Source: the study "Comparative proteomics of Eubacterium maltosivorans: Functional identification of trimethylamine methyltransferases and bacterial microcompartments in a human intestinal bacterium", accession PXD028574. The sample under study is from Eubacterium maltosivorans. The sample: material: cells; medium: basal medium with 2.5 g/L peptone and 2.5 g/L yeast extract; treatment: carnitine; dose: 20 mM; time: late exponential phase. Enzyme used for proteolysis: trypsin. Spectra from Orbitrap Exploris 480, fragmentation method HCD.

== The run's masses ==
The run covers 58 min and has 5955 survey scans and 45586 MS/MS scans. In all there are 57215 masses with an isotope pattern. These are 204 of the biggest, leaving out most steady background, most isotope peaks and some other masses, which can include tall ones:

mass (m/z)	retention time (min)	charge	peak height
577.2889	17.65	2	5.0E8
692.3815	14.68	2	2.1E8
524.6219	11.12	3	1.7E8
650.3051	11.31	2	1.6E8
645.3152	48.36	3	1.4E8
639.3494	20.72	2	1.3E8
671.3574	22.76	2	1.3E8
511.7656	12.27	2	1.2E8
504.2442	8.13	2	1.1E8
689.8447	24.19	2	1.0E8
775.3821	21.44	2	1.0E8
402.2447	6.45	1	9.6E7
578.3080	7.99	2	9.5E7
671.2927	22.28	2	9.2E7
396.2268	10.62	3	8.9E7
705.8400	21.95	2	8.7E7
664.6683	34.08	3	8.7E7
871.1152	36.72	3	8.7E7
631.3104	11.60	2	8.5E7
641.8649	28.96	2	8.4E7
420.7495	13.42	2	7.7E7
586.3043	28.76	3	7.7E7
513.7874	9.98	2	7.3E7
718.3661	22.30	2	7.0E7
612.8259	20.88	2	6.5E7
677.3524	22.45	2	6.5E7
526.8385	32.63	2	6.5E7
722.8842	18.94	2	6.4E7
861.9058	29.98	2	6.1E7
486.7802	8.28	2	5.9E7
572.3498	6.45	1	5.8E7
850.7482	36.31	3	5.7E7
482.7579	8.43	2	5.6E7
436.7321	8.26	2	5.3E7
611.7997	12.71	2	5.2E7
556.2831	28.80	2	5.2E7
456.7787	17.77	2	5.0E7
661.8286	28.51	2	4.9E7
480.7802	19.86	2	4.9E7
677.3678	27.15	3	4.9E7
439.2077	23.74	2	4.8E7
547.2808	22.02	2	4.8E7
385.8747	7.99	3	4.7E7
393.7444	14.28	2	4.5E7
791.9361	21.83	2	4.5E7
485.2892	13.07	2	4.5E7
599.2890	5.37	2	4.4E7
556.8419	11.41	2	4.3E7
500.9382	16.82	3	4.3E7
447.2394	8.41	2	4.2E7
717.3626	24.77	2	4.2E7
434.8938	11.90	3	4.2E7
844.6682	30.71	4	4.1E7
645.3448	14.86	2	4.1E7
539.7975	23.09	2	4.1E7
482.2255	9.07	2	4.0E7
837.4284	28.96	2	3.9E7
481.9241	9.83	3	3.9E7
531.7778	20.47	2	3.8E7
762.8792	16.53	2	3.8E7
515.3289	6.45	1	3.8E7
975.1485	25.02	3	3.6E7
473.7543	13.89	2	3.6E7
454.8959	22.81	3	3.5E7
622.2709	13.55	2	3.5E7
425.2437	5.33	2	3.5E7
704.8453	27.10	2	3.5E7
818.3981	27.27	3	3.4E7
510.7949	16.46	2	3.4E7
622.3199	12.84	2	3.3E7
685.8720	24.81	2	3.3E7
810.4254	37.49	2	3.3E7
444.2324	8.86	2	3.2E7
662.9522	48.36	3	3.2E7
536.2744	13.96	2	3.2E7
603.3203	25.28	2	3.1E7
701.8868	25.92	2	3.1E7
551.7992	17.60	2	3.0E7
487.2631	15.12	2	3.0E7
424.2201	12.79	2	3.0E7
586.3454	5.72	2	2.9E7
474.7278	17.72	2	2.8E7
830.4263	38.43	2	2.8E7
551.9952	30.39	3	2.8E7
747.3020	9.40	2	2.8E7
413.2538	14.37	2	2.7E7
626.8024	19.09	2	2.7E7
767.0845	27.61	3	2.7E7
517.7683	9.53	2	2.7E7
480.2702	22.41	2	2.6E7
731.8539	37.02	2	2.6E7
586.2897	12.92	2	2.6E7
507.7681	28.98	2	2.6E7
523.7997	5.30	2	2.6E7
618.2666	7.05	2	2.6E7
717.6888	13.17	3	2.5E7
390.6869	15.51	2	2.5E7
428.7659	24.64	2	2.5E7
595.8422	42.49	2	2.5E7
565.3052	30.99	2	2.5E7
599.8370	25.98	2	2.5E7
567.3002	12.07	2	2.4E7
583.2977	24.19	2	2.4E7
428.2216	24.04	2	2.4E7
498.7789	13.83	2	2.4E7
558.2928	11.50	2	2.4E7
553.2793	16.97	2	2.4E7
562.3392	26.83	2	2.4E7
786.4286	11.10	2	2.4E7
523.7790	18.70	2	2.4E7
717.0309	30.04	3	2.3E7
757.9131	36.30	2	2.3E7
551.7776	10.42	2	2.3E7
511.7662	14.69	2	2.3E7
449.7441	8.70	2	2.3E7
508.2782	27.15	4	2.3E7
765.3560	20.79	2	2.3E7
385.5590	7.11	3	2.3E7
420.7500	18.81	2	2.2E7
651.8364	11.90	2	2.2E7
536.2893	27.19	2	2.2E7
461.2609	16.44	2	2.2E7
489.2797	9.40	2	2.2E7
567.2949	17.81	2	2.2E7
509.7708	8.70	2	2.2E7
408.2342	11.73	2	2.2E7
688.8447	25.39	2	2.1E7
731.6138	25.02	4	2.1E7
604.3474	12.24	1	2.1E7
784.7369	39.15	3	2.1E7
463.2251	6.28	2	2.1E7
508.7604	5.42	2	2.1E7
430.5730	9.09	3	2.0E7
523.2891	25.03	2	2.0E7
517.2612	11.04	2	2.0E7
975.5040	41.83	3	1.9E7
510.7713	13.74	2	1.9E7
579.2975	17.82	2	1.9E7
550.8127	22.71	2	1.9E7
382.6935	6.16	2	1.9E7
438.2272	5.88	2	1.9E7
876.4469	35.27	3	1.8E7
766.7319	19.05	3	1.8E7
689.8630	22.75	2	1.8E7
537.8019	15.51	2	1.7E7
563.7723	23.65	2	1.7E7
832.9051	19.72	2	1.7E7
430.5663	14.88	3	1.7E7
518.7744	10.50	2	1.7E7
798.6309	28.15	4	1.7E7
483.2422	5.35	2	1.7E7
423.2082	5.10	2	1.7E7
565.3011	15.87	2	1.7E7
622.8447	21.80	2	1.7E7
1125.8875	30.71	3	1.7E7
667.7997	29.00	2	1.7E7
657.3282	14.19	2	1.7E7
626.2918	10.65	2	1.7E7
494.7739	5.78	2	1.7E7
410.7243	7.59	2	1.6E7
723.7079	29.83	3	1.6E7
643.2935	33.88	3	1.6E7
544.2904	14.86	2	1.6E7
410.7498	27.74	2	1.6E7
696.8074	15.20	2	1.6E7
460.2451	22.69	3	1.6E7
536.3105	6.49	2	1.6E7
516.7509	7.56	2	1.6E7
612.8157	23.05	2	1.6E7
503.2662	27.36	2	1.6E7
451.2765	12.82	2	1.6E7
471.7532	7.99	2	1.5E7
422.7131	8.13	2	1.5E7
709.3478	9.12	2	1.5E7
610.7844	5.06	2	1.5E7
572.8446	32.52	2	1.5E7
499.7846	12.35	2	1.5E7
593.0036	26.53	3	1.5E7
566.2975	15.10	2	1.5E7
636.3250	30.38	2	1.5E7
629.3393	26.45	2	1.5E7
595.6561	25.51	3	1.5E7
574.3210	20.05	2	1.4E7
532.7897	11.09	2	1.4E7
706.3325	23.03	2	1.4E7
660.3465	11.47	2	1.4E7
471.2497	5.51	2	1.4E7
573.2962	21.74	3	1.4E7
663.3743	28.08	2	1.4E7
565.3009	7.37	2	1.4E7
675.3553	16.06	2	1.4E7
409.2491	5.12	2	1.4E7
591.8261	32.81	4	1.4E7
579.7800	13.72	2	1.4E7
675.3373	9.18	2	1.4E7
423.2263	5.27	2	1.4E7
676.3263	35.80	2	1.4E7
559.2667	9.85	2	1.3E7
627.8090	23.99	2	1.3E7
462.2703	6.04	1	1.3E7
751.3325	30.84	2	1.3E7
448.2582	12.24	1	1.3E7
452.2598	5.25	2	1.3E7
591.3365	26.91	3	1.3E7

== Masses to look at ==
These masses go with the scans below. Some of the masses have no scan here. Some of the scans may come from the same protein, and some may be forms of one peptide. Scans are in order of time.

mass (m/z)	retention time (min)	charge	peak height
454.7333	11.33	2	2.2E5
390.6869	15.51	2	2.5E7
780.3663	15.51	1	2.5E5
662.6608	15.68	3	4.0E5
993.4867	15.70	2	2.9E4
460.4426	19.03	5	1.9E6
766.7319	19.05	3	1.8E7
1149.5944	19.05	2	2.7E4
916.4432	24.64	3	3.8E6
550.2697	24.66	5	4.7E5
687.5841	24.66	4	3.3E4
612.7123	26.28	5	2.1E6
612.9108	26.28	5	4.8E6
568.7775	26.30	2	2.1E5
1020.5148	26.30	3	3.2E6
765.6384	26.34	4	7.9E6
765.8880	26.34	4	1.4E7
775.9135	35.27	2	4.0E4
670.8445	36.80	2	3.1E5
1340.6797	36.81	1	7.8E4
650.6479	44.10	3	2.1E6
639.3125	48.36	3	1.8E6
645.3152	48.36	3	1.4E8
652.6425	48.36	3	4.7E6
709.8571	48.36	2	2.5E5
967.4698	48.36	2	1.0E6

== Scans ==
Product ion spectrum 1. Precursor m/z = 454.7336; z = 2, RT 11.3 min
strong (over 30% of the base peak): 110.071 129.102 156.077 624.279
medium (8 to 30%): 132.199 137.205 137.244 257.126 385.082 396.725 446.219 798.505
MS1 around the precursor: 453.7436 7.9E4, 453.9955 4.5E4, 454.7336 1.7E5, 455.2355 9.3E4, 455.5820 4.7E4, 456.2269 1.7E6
ID: KGVYGFTH
Estimated probability: 0.85
Not ruled out: something unlisted (confidence 0.15)
From: Glutamate decarboxylase (CPZ25_017700, A0A4P9CDW7)
Annotation: y1+ (156.077); imm. H (110.071); y5+ (624.279); p-NH3++ (446.219); y2+ (257.126)

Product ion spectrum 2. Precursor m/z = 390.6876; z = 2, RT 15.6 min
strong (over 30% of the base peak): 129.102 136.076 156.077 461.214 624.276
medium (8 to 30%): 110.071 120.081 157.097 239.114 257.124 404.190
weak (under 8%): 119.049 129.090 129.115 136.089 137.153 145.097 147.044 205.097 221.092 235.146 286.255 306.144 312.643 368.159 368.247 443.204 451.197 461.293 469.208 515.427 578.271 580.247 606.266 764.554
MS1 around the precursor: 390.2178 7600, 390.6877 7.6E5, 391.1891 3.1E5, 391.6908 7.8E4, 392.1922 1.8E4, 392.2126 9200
Relative to scan 1, this peptide measures about 128.09 Da lighter. The peaks in common include that scan's y1+, y2+ and y5+.
ID: GVYGFTH
Estimated probability: 0.99
Not ruled out: none close
From: Glutamate decarboxylase (CPZ25_017700, A0A4P9CDW7)
Annotation: a2+ (129.102); y1+ (156.077); imm. Y (136.076); y4+ (461.214); y5+ (624.276); y2+ (257.124); b2+ (157.097); imm. H (110.071); y2-H2O+ (239.114); imm. F (120.081); y3+ (404.190); y5++ (312.643); y5-H2O+ (606.266); internal-YG (221.092); internal-YGFT (469.208); internal-YGF (368.159); internal-GFT (306.144); y4-H2O+ (443.204); internal-GF (205.097)

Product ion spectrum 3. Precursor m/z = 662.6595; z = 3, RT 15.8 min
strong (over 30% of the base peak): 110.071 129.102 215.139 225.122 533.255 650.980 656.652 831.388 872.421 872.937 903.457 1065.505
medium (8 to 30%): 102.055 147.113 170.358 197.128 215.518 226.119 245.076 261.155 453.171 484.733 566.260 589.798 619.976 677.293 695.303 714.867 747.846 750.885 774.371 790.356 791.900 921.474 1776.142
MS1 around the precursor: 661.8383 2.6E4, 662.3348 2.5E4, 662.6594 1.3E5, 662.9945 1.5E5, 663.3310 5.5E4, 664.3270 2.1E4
ID: ELDEAHILPHGGDQVNNK
Estimated probability: 0.99
Not ruled out: none close
From: Glutamate decarboxylase (CPZ25_017700, A0A4P9CDW7)
Annotation: p-H2O+++ (656.652); a2+ (215.139); y8+ (831.388); y10+ (1065.505); y1-H2O+ (129.102); y16++ (872.421); b2-H2O+ (225.122); imm. H (110.071); y10++ (533.255); b8-H2O+ (903.457); y2+ (261.155); y11++ (589.798); y7+ (774.371); y13++ (714.867); a1+ (102.055); b6-H2O+ (677.293); b8+ (921.474); internal-DE (245.076); y9++ (484.733); b14-H2O++ (747.846); internal-DEAH (453.171); y1+ (147.113); b6+ (695.303)

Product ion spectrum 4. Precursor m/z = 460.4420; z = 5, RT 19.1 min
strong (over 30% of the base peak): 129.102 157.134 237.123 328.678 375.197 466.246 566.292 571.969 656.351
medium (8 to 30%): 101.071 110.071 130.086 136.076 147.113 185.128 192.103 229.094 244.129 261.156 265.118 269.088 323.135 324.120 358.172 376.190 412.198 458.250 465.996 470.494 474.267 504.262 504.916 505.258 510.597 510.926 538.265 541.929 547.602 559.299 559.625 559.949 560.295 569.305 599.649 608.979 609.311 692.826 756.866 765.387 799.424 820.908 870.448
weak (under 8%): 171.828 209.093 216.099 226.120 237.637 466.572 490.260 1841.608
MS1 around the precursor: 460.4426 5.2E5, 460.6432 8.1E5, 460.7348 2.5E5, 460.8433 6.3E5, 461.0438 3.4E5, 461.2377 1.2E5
ID: AIKELDEAHILPHGGDQVNNK
Estimated probability: 0.90
Not ruled out: none close
From: Glutamate decarboxylase (CPZ25_017700, A0A4P9CDW7)
Annotation: y1-H2O+ (129.102); y3+ (375.197); a2+ (157.134); b16+++ (566.292); y2+ (261.156); imm. H (110.071); b17+++ isotope (609.311); y3-NH3+ (358.172); y4+ (474.267); y1+ (147.113); y2-NH3+ (244.129); b7+ (799.424); b17+++ (608.979); b2+ (185.128); b9++ (504.262); imm. Q (101.071); y1-NH3+ (130.086); y4++ (237.637)

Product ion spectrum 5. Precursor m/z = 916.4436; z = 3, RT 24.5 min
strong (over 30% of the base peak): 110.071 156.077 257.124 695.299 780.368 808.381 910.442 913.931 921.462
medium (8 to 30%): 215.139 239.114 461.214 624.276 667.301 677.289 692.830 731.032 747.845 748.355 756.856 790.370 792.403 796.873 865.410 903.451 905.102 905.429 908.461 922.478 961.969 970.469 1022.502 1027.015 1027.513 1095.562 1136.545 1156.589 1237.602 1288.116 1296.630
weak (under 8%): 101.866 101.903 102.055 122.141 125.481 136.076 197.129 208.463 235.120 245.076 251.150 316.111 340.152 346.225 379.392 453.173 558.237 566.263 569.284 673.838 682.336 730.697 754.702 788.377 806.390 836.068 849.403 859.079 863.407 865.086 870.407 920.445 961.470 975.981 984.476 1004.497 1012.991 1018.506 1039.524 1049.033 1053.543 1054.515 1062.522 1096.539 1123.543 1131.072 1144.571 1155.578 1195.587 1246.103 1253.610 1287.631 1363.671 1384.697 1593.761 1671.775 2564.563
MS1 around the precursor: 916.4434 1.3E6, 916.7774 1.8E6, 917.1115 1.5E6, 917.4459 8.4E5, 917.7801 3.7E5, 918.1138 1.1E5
Compared with scan 3, this peptide measures about 761.35 Da heavier. Recurring here: scan 3's b6+ and b8+. Shifted by that mass, divided by the ion's charge: scan 3's y1+ to 908.461 (y8+ here), y2+ to 1022.502 (y9+ here), y9++ to 865.410 (y16++ here), y10++ to 913.931 (y17++ here), y11++ to 970.469 (y18++ here).
ID: ELDEAHILPHGGDQVNNKGVYGFTH
Estimated probability: 0.99
Not ruled out: none close
From: Glutamate decarboxylase (CPZ25_017700, A0A4P9CDW7)
Annotation: y1+ (156.077); y17++ (913.931); b8+ (921.462); b6+ (695.299); b7+ (808.381); imm. H (110.071); p-H2O+++ (910.442); y2+ (257.124); y7+ (780.368); y19++ isotope (1027.513); y17-NH3++ (905.429); y5+ (624.276); y16++ (865.410); y18++ (970.469); y10+ (1136.545); y15++ (796.873); a6+ (667.301); y4+ (461.214); y19++ (1027.015); b8-H2O+ (903.451); a2+ (215.139); b6-H2O+ (677.289); y2-H2O+ (239.114); b13++ (692.830); b14++ (756.856); b24++ (1296.630); b7-H2O+ (790.370); y8+ (908.461); y18-NH3++ (961.969); b24-NH3++ (1288.116); b23-NH3++ (1237.602); y9+ (1022.502); b14-H2O++ (747.845); b3-H2O+ (340.152); b23++ (1246.103); b18++ (984.476); internal-DE (245.076); b24-H2O++ (1287.631); b15++ (806.390); b9+ (1018.506); internal-DEA (316.111); b15-H2O+ (1593.761); y21++ (1131.072); b20++ (1062.522); y9-H2O+ (1004.497); b17++ (920.445); y12+ (1363.671); b10+ (1155.578); y12++ (682.336); b19++ (1012.991); a1+ (102.055); internal-PH (235.120); y22++ (1195.587); internal-DEAH (453.173); y18-H2O++ (961.470); internal-HI (251.150); b16++ (863.407); b10-H2O++ (569.284); b5+ (558.237); imm. Y (136.076)

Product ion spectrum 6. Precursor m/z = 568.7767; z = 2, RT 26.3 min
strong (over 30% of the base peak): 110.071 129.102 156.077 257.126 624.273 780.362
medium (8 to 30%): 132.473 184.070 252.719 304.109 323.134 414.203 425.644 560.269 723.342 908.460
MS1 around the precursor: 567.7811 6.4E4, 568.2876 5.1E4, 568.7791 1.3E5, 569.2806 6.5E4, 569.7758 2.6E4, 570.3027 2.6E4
Against scan 1, this peptide measures about 228.09 Da heavier. The peaks in common include that scan's y1+, y2+ and y5+.
ID: NNKGVYGFTH
Estimated probability: 0.99
Not ruled out: none close
From: Glutamate decarboxylase (CPZ25_017700, A0A4P9CDW7)
Annotation: y1+ (156.077); y7+ (780.362); y5+ (624.273); imm. H (110.071); y2+ (257.126); p-NH3++ (560.269); y6+ (723.342); y8+ (908.460); b4+ (414.203)

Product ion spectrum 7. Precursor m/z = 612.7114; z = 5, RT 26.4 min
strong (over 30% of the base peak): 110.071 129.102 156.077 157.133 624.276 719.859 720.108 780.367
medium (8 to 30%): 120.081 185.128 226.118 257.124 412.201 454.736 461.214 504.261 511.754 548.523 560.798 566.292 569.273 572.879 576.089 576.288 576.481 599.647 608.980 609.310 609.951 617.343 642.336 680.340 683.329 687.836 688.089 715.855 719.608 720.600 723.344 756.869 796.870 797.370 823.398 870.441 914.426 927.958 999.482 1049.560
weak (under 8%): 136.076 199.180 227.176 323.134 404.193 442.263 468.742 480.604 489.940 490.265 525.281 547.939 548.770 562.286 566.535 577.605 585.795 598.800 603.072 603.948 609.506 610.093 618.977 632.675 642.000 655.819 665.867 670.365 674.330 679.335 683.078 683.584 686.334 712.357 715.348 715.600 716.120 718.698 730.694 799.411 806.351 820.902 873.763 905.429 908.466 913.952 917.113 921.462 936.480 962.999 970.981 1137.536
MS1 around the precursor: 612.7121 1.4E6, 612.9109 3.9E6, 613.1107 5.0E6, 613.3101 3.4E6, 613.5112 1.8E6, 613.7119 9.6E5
Against scan 5, this peptide measures about 312.21 Da heavier. Recurring here: that scan's y1+, y2+, y4+, y5+, y7+, y8+ and y15++. Moved by the same mass: that scan's b5+ to 870.441 (b8+ here).
ID: AIKELDEAHILPHGGDQVNNKGVYGFTH
Estimated probability: 0.99
Not ruled out: none close
From: Glutamate decarboxylase (CPZ25_017700, A0A4P9CDW7)
Annotation: a2+ (157.133); y1+ (156.077); imm. H (110.071); y7+ (780.367); y5+ (624.276); p-NH3^5 (609.310); y9++ (511.754); b9++ (504.261); y2+ (257.124); y15++ isotope (797.370); y4+ (461.214); b8+ (870.441); b17+++ (608.980); b16+++ (566.292); b18+++ isotope (642.336); b2+ (185.128); imm. F (120.081); y15++ (796.870); b11++ (617.343); y8++ (454.736); y6+ (723.344); b10++ (560.798); b18+++ (642.000); b6+ (670.365); b7+ (799.411); imm. Y (136.076); internal-IL-CO (199.180); y3+ (404.193); p-NH3^5 isotope (609.506); b13+++ (489.940); b12++ (665.867); y17-NH3++ (905.429); y8+ (908.466); y20+++ (730.694); internal-IL (227.176); b4+ (442.263)

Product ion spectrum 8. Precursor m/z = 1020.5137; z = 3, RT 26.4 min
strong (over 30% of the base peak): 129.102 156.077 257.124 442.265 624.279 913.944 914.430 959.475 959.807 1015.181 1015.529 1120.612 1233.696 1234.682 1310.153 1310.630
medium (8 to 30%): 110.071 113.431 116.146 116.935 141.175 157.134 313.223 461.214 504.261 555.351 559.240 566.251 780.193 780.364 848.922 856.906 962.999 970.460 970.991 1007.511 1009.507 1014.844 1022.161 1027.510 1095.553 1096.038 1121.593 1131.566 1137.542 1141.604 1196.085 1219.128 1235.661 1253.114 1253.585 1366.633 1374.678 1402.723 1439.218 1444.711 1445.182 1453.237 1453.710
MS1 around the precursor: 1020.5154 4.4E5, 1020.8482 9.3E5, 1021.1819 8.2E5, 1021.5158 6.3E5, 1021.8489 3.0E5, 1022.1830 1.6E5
The same neutral mass as scan 7, at another charge and at about the same time. The peaks in common include that scan's b4+, b9++, y1+, y2+, y4+, y5+ and y7+.
ID: AIKELDEAHILPHGGDQVNNKGVYGFTH
Estimated probability: 0.90
Not ruled out: none close
From: Glutamate decarboxylase (CPZ25_017700, A0A4P9CDW7)
Annotation: y1+ (156.077); b11+ (1233.696); y17++ (913.944); b4+ (442.265); y2+ (257.124); b10+ (1120.612); y5+ (624.279); a2+ (157.134); y7+ (780.364); b9+ (1007.511); y20++ (1095.553); y18++ (970.460); y23++ (1253.114); imm. H (110.071); b21-H2O++ (1131.566); b5+ (555.351); b3+ (313.223); y4+ (461.214); b9++ (504.261); b16++ (848.922); y16-NH3++ (856.906); p-NH3+++ (1014.844)

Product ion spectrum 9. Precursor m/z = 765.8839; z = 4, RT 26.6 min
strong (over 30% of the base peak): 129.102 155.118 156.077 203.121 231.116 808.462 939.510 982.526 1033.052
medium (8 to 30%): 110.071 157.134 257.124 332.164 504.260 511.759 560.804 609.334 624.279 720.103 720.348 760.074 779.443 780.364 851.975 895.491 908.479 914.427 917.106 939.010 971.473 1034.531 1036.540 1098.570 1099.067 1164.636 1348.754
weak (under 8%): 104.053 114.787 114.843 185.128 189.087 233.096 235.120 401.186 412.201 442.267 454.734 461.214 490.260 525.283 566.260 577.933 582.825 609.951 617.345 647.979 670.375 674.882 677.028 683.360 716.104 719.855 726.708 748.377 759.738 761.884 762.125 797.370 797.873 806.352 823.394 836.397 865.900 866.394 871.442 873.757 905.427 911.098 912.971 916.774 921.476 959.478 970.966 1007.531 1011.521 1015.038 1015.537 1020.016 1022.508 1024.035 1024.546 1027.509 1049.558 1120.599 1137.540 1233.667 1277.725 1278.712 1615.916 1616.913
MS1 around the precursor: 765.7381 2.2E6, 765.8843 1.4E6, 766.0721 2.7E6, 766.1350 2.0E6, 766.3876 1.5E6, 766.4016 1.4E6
Against scan 7, the neutral mass is about 0.99 Da heavier. Recurring here: that scan's b11++, y1+, y2+, y4+, y5+, y7+, y8++ and y9++. Moved by the same mass, divided by the ion's charge: scan 7's y15++ to 797.370.
ID: AIKELDEAHILPHGGDQVN[+0.9840]NKGVYGFTH
Estimated probability: 0.95
Not ruled out: none close
From: Glutamate decarboxylase (CPZ25_017700, A0A4P9CDW7)
Annotation: y1+ (156.077); y17++ (914.427); y26++++ isotope (720.103); a2+ (157.134); b9++ (504.260); y7+ (780.364); imm. H (110.071); y25+++ isotope (917.106); y9++ (511.759); y2+ (257.124); y18++ isotope (971.473); y5+ (624.279); y26++++ 2nd isotope (720.348); b10++ (560.804); y26+++ (959.478); y26++++ (719.855); b11+ (1233.667); y24+++ (873.757); y17+++ (609.951); y25+++ (916.774); y4+ (461.214); b4+ (442.267); y16++ (865.900); b19++ (1020.016); y17-H2O++ (905.427); y18++ (970.966); y15++ isotope (797.873); b11++ (617.345); b2+ (185.128); b6+ (670.375); y9+ (1022.508); b10+ (1120.599); y15++ (797.370); b17++ (912.971); y19++ (1027.509); y10+ (1137.540); y8++ (454.734)

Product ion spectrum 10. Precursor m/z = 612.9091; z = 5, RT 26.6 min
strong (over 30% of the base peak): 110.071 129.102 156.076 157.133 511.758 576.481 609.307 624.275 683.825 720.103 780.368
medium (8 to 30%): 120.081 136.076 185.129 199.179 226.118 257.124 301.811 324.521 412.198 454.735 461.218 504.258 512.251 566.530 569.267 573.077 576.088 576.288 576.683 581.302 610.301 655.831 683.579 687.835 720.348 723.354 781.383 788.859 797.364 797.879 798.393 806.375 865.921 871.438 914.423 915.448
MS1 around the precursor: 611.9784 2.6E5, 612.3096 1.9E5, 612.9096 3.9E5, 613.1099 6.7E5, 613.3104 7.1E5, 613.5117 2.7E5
ID: AIKELDEAHILPHGGDQVNN[+0.9840]KGVYGFTH
Estimated probability: 0.45
Not ruled out: AIKELDEAHILPHGGDQVN[+0.9840]NKGVYGFTH (confidence 0.40); something unlisted (confidence 0.15)
The fragments leave the site open.
From: Glutamate decarboxylase (CPZ25_017700, A0A4P9CDW7)
Annotation (first sequence): a2+ (157.133); y1+ (156.076); y7+ (780.368); imm. H (110.071); y5+ (624.275); p-H2O^5 (609.307); b9++ (504.258); y11-NH3++ (610.301); y15++ (797.364); y26^5 (576.088); y17++ (914.423); y8++ (454.735); y2+ (257.124); y9++ (512.251); y10++ (569.267); y15-NH3++ (788.859); b2+ (185.129); y4+ (461.218); y26^5 isotope (576.288); y6+ (723.354); imm. F (120.081); imm. Y (136.076)

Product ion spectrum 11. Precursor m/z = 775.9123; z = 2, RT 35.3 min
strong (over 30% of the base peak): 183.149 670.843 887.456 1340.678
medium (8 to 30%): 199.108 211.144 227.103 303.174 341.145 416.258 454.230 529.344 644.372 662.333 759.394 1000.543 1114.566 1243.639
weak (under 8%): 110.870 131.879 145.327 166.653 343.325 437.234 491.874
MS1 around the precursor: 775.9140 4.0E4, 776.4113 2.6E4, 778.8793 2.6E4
ID: PLPENLQDDIIQR
Estimated probability: 0.99
Not ruled out: none close
From: Glutamate decarboxylase (CPZ25_017700, A0A4P9CDW7)
Annotation: y11++ (670.843); y11+ (1340.678); a2+ (183.149); y7+ (887.456); y9+ (1114.566); internal-PE (227.103); y6+ (759.394); internal-PEN (341.145); y8+ (1000.543); y11-NH3++ (662.333); y5+ (644.372); b2+ (211.144); internal-LPEN (454.230); internal-PE-CO (199.108); y3+ (416.258); y4+ (529.344); y10+ (1243.639); y2+ (303.174); b4+ (437.234)

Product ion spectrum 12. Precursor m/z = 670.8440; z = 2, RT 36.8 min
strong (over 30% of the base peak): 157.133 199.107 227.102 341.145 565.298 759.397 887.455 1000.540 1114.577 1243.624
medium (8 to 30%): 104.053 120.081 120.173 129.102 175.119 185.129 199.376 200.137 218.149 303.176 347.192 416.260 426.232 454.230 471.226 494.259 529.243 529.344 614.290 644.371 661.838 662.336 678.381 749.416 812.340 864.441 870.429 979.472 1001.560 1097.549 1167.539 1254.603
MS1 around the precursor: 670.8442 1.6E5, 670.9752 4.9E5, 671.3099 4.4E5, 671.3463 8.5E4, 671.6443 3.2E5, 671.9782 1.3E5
Against scan 11, this peptide measures about 210.14 Da lighter. Shared peaks include that scan's y3+, y4+, y5+, y6+, y7+, y8+, y9+ and y10+. Moved by the same mass: that scan's b4+ to 227.102 (b2+ here).
ID: PENLQDDIIQR
Estimated probability: 0.99
Not ruled out: none close
From: Glutamate decarboxylase (CPZ25_017700, A0A4P9CDW7)
Annotation: y7+ (887.455); y9+ (1114.577); b3+ (341.145); b2+ (227.102); y6+ (759.397); a2+ (199.107); y10+ (1243.624); y8+ (1000.540); y5+ (644.371); b4+ (454.230); y4+ (529.344); y1+ (175.119); y3+ (416.260); a4+ (426.232); y2+ (303.176); y9-NH3+ (1097.549); y7-NH3+ (870.429); b7+ (812.340); p-H2O++ (661.838)

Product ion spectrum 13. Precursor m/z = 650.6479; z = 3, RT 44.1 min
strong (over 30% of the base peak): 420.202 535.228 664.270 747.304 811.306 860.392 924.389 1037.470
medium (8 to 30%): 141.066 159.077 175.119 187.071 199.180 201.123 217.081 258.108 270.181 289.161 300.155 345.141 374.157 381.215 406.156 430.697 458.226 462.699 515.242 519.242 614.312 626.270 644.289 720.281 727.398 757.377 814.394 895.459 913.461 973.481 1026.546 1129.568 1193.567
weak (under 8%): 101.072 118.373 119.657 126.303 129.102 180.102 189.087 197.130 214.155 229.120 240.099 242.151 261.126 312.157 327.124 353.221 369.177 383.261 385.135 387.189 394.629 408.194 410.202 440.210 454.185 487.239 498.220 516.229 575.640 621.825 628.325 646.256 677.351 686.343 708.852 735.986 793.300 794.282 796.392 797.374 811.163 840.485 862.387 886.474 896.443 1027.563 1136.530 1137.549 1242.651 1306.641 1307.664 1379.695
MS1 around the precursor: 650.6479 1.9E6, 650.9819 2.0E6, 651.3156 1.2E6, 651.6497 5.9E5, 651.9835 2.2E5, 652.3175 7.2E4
ID: ADLSEQLGVLLM[+15.9949]EDMNR
Estimated probability: 0.99
Not ruled out: none close
From: Glutamate decarboxylase (CPZ25_017700, A0A4P9CDW7)
Annotation: y6+ (811.306); y5+ (664.270); y7+ (924.389); y6-CH4SO+ (747.304); y8+ (1037.470); y4+ (535.228); y7-CH4SO+ (860.392); y3+ (420.202); y8-CH4SO+ (973.481); y10+ (1193.567); y7++ (462.699); b9+ (913.461); internal-SEQ (345.141); b8+ (814.394); y6++ (406.156); b2+ (187.071); b6+ (644.289); b3+ (300.155); y10-CH4SO+ (1129.568); y6-CH4SO++ (374.157); internal-LGV (270.181); y1+ (175.119); y8++ (519.242); b7+ (757.377); a2+ (159.077); internal-LSEQ (458.226); y7-CH4SO++ (430.697); b10+ (1026.546); internal-SE (217.081); internal-EQ (258.108); y2+ (289.161); internal-LS (201.123); b9-H2O+ (895.459); y5-H2O+ (646.256); imm. Q (101.072); internal-LM[+15.9949] (261.126); y6-H2O+ (793.300); internal-QL (242.151); b8-NH3+ (797.374); y11-CH4SO+ (1242.651); b9-NH3+ (896.443); y8-CH4SO++ (487.239); y11+ (1306.641); b5-H2O+ (498.220); internal-EQ-H2O (240.099); b4-H2O+ (369.177); y12-H2O++ (708.852); y6-NH3+ (794.282); internal-QL-CO (214.155); y7-NH3++ (454.185); internal-SE-CO (189.087); b4+ (387.189); b5+ (516.229); internal-DL (229.120)

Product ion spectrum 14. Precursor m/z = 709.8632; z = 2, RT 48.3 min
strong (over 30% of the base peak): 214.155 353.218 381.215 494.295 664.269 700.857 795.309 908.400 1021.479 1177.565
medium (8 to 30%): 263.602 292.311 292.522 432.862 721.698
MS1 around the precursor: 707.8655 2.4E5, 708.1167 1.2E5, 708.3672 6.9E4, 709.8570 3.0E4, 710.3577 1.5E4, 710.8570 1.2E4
ID: QLGVLLMEDMNR
Estimated probability: 0.90
Not ruled out: none close
From: Glutamate decarboxylase (CPZ25_017700, A0A4P9CDW7)
Annotation: y6+ (795.309); y10+ (1177.565); y7+ (908.400); y8+ (1021.479); y5+ (664.269); p-H2O++ (700.857); b5-NH3+ (494.295); b4-NH3+ (381.215); a2+ (214.155)

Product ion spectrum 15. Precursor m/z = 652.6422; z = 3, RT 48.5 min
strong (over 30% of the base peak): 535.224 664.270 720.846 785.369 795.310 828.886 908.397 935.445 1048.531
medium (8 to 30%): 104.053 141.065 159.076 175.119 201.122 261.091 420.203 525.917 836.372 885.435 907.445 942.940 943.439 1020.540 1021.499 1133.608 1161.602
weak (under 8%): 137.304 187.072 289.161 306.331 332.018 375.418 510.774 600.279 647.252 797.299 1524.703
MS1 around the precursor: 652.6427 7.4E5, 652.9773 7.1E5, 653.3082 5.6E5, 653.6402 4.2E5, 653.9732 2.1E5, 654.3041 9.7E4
ID: no peptide assigned

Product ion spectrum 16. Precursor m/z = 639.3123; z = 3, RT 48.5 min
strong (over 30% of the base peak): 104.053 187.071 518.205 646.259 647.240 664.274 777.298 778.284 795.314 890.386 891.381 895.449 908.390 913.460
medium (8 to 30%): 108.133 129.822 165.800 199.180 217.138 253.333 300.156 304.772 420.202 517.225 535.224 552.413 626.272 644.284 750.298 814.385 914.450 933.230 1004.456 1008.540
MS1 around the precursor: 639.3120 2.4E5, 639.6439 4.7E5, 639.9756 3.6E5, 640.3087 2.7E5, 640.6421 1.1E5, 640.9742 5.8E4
ID: not identified

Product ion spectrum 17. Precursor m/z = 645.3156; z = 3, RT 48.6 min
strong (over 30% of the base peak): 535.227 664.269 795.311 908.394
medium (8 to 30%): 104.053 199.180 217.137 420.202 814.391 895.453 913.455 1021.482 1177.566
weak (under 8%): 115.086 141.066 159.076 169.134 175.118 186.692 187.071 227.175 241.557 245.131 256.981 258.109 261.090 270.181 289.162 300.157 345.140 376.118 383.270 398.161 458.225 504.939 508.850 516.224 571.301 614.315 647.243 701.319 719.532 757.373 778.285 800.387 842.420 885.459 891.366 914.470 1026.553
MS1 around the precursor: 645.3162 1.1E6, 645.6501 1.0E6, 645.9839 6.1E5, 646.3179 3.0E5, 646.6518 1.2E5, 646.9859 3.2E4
Relative to scan 13, this peptide measures about 16.00 Da lighter. The peaks in common include scan 13's b8+, b9+, b10+, y1+, y2+, y3+, y4+ and y5+. Moved by the same mass, divided by the ion's charge: scan 13's y6+ to 795.311, y6++ to 398.161, y7+ to 908.394, y8+ to 1021.482, y10+ to 1177.566.
ID: ADLSEQLGVLLMEDMNR
Estimated probability: 0.99
Not ruled out: none close
From: Glutamate decarboxylase (CPZ25_017700, A0A4P9CDW7)
Annotation: y6+ (795.311); y5+ (664.269); y7+ (908.394); y4+ (535.227); y3+ (420.202); y8+ (1021.482); b9+ (913.455); imm. M (104.053); y10+ (1177.566); b8+ (814.391); b9-H2O+ (895.453); internal-LL-CO (199.180); internal-LM-CO (217.137); b10+ (1026.553); b7+ (757.373); b2+ (187.071); internal-LGV (270.181); y1+ (175.118); internal-SEQ (345.140); internal-LSEQ (458.225); a2+ (159.076); internal-ME (261.090); internal-LL (227.175); y7-NH3+ (891.366); y6++ (398.161); internal-EQ (258.109); internal-LM (245.131); b3+ (300.157); y2+ (289.162); y5-NH3+ (647.243); y6-NH3+ (778.285); a9+ (885.459); internal-MED (376.118); b5+ (516.224)

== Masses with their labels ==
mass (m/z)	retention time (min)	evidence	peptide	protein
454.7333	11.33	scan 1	KGVYGFTH	Glutamate decarboxylase (A0A4P9CDW7)
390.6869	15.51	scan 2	GVYGFTH	Glutamate decarboxylase (A0A4P9CDW7)
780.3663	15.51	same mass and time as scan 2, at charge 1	GVYGFTH	Glutamate decarboxylase (A0A4P9CDW7)
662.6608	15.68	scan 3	ELDEAHILPHGGDQVNNK	Glutamate decarboxylase (A0A4P9CDW7)
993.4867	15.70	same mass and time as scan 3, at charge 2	ELDEAHILPHGGDQVNNK	Glutamate decarboxylase (A0A4P9CDW7)
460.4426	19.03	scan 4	AIKELDEAHILPHGGDQVNNK	Glutamate decarboxylase (A0A4P9CDW7)
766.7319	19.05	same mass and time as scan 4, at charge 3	AIKELDEAHILPHGGDQVNNK	Glutamate decarboxylase (A0A4P9CDW7)
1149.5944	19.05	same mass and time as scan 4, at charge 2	AIKELDEAHILPHGGDQVNNK	Glutamate decarboxylase (A0A4P9CDW7)
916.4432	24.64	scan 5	ELDEAHILPHGGDQVNNKGVYGFTH	Glutamate decarboxylase (A0A4P9CDW7)
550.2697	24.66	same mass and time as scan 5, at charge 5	ELDEAHILPHGGDQVNNKGVYGFTH	Glutamate decarboxylase (A0A4P9CDW7)
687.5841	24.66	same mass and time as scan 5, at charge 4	ELDEAHILPHGGDQVNNKGVYGFTH	Glutamate decarboxylase (A0A4P9CDW7)
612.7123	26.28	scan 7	AIKELDEAHILPHGGDQVNNKGVYGFTH	Glutamate decarboxylase (A0A4P9CDW7)
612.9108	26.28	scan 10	AIKELDEAHILPHGGDQVNN[+0.9840]KGVYGFTH (site uncertain)	Glutamate decarboxylase (A0A4P9CDW7)
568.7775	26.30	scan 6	NNKGVYGFTH	Glutamate decarboxylase (A0A4P9CDW7)
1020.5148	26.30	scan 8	AIKELDEAHILPHGGDQVNNKGVYGFTH	Glutamate decarboxylase (A0A4P9CDW7)
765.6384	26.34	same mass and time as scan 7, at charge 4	AIKELDEAHILPHGGDQVNNKGVYGFTH	Glutamate decarboxylase (A0A4P9CDW7)
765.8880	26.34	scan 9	AIKELDEAHILPHGGDQVN[+0.9840]NKGVYGFTH	Glutamate decarboxylase (A0A4P9CDW7)
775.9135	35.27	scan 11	PLPENLQDDIIQR	Glutamate decarboxylase (A0A4P9CDW7)
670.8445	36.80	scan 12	PENLQDDIIQR	Glutamate decarboxylase (A0A4P9CDW7)
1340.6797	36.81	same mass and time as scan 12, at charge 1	PENLQDDIIQR	Glutamate decarboxylase (A0A4P9CDW7)
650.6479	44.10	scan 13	ADLSEQLGVLLM[+15.9949]EDMNR	Glutamate decarboxylase (A0A4P9CDW7)
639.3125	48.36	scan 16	unknown	-
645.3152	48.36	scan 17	ADLSEQLGVLLMEDMNR	Glutamate decarboxylase (A0A4P9CDW7)
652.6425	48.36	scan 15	unknown	-
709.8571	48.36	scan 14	QLGVLLMEDMNR	Glutamate decarboxylase (A0A4P9CDW7)
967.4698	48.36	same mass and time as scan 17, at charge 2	ADLSEQLGVLLMEDMNR	Glutamate decarboxylase (A0A4P9CDW7)

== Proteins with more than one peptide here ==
- Scans 1, 2, 3, 4, 5, 6, 7, 8, 9, 10, 11, 12, 13, 14 and 17: 11 peptides of Glutamate decarboxylase (CPZ25_017700, A0A4P9CDW7). These scans cover residues 411-423 and 428-472 of its 472 residues.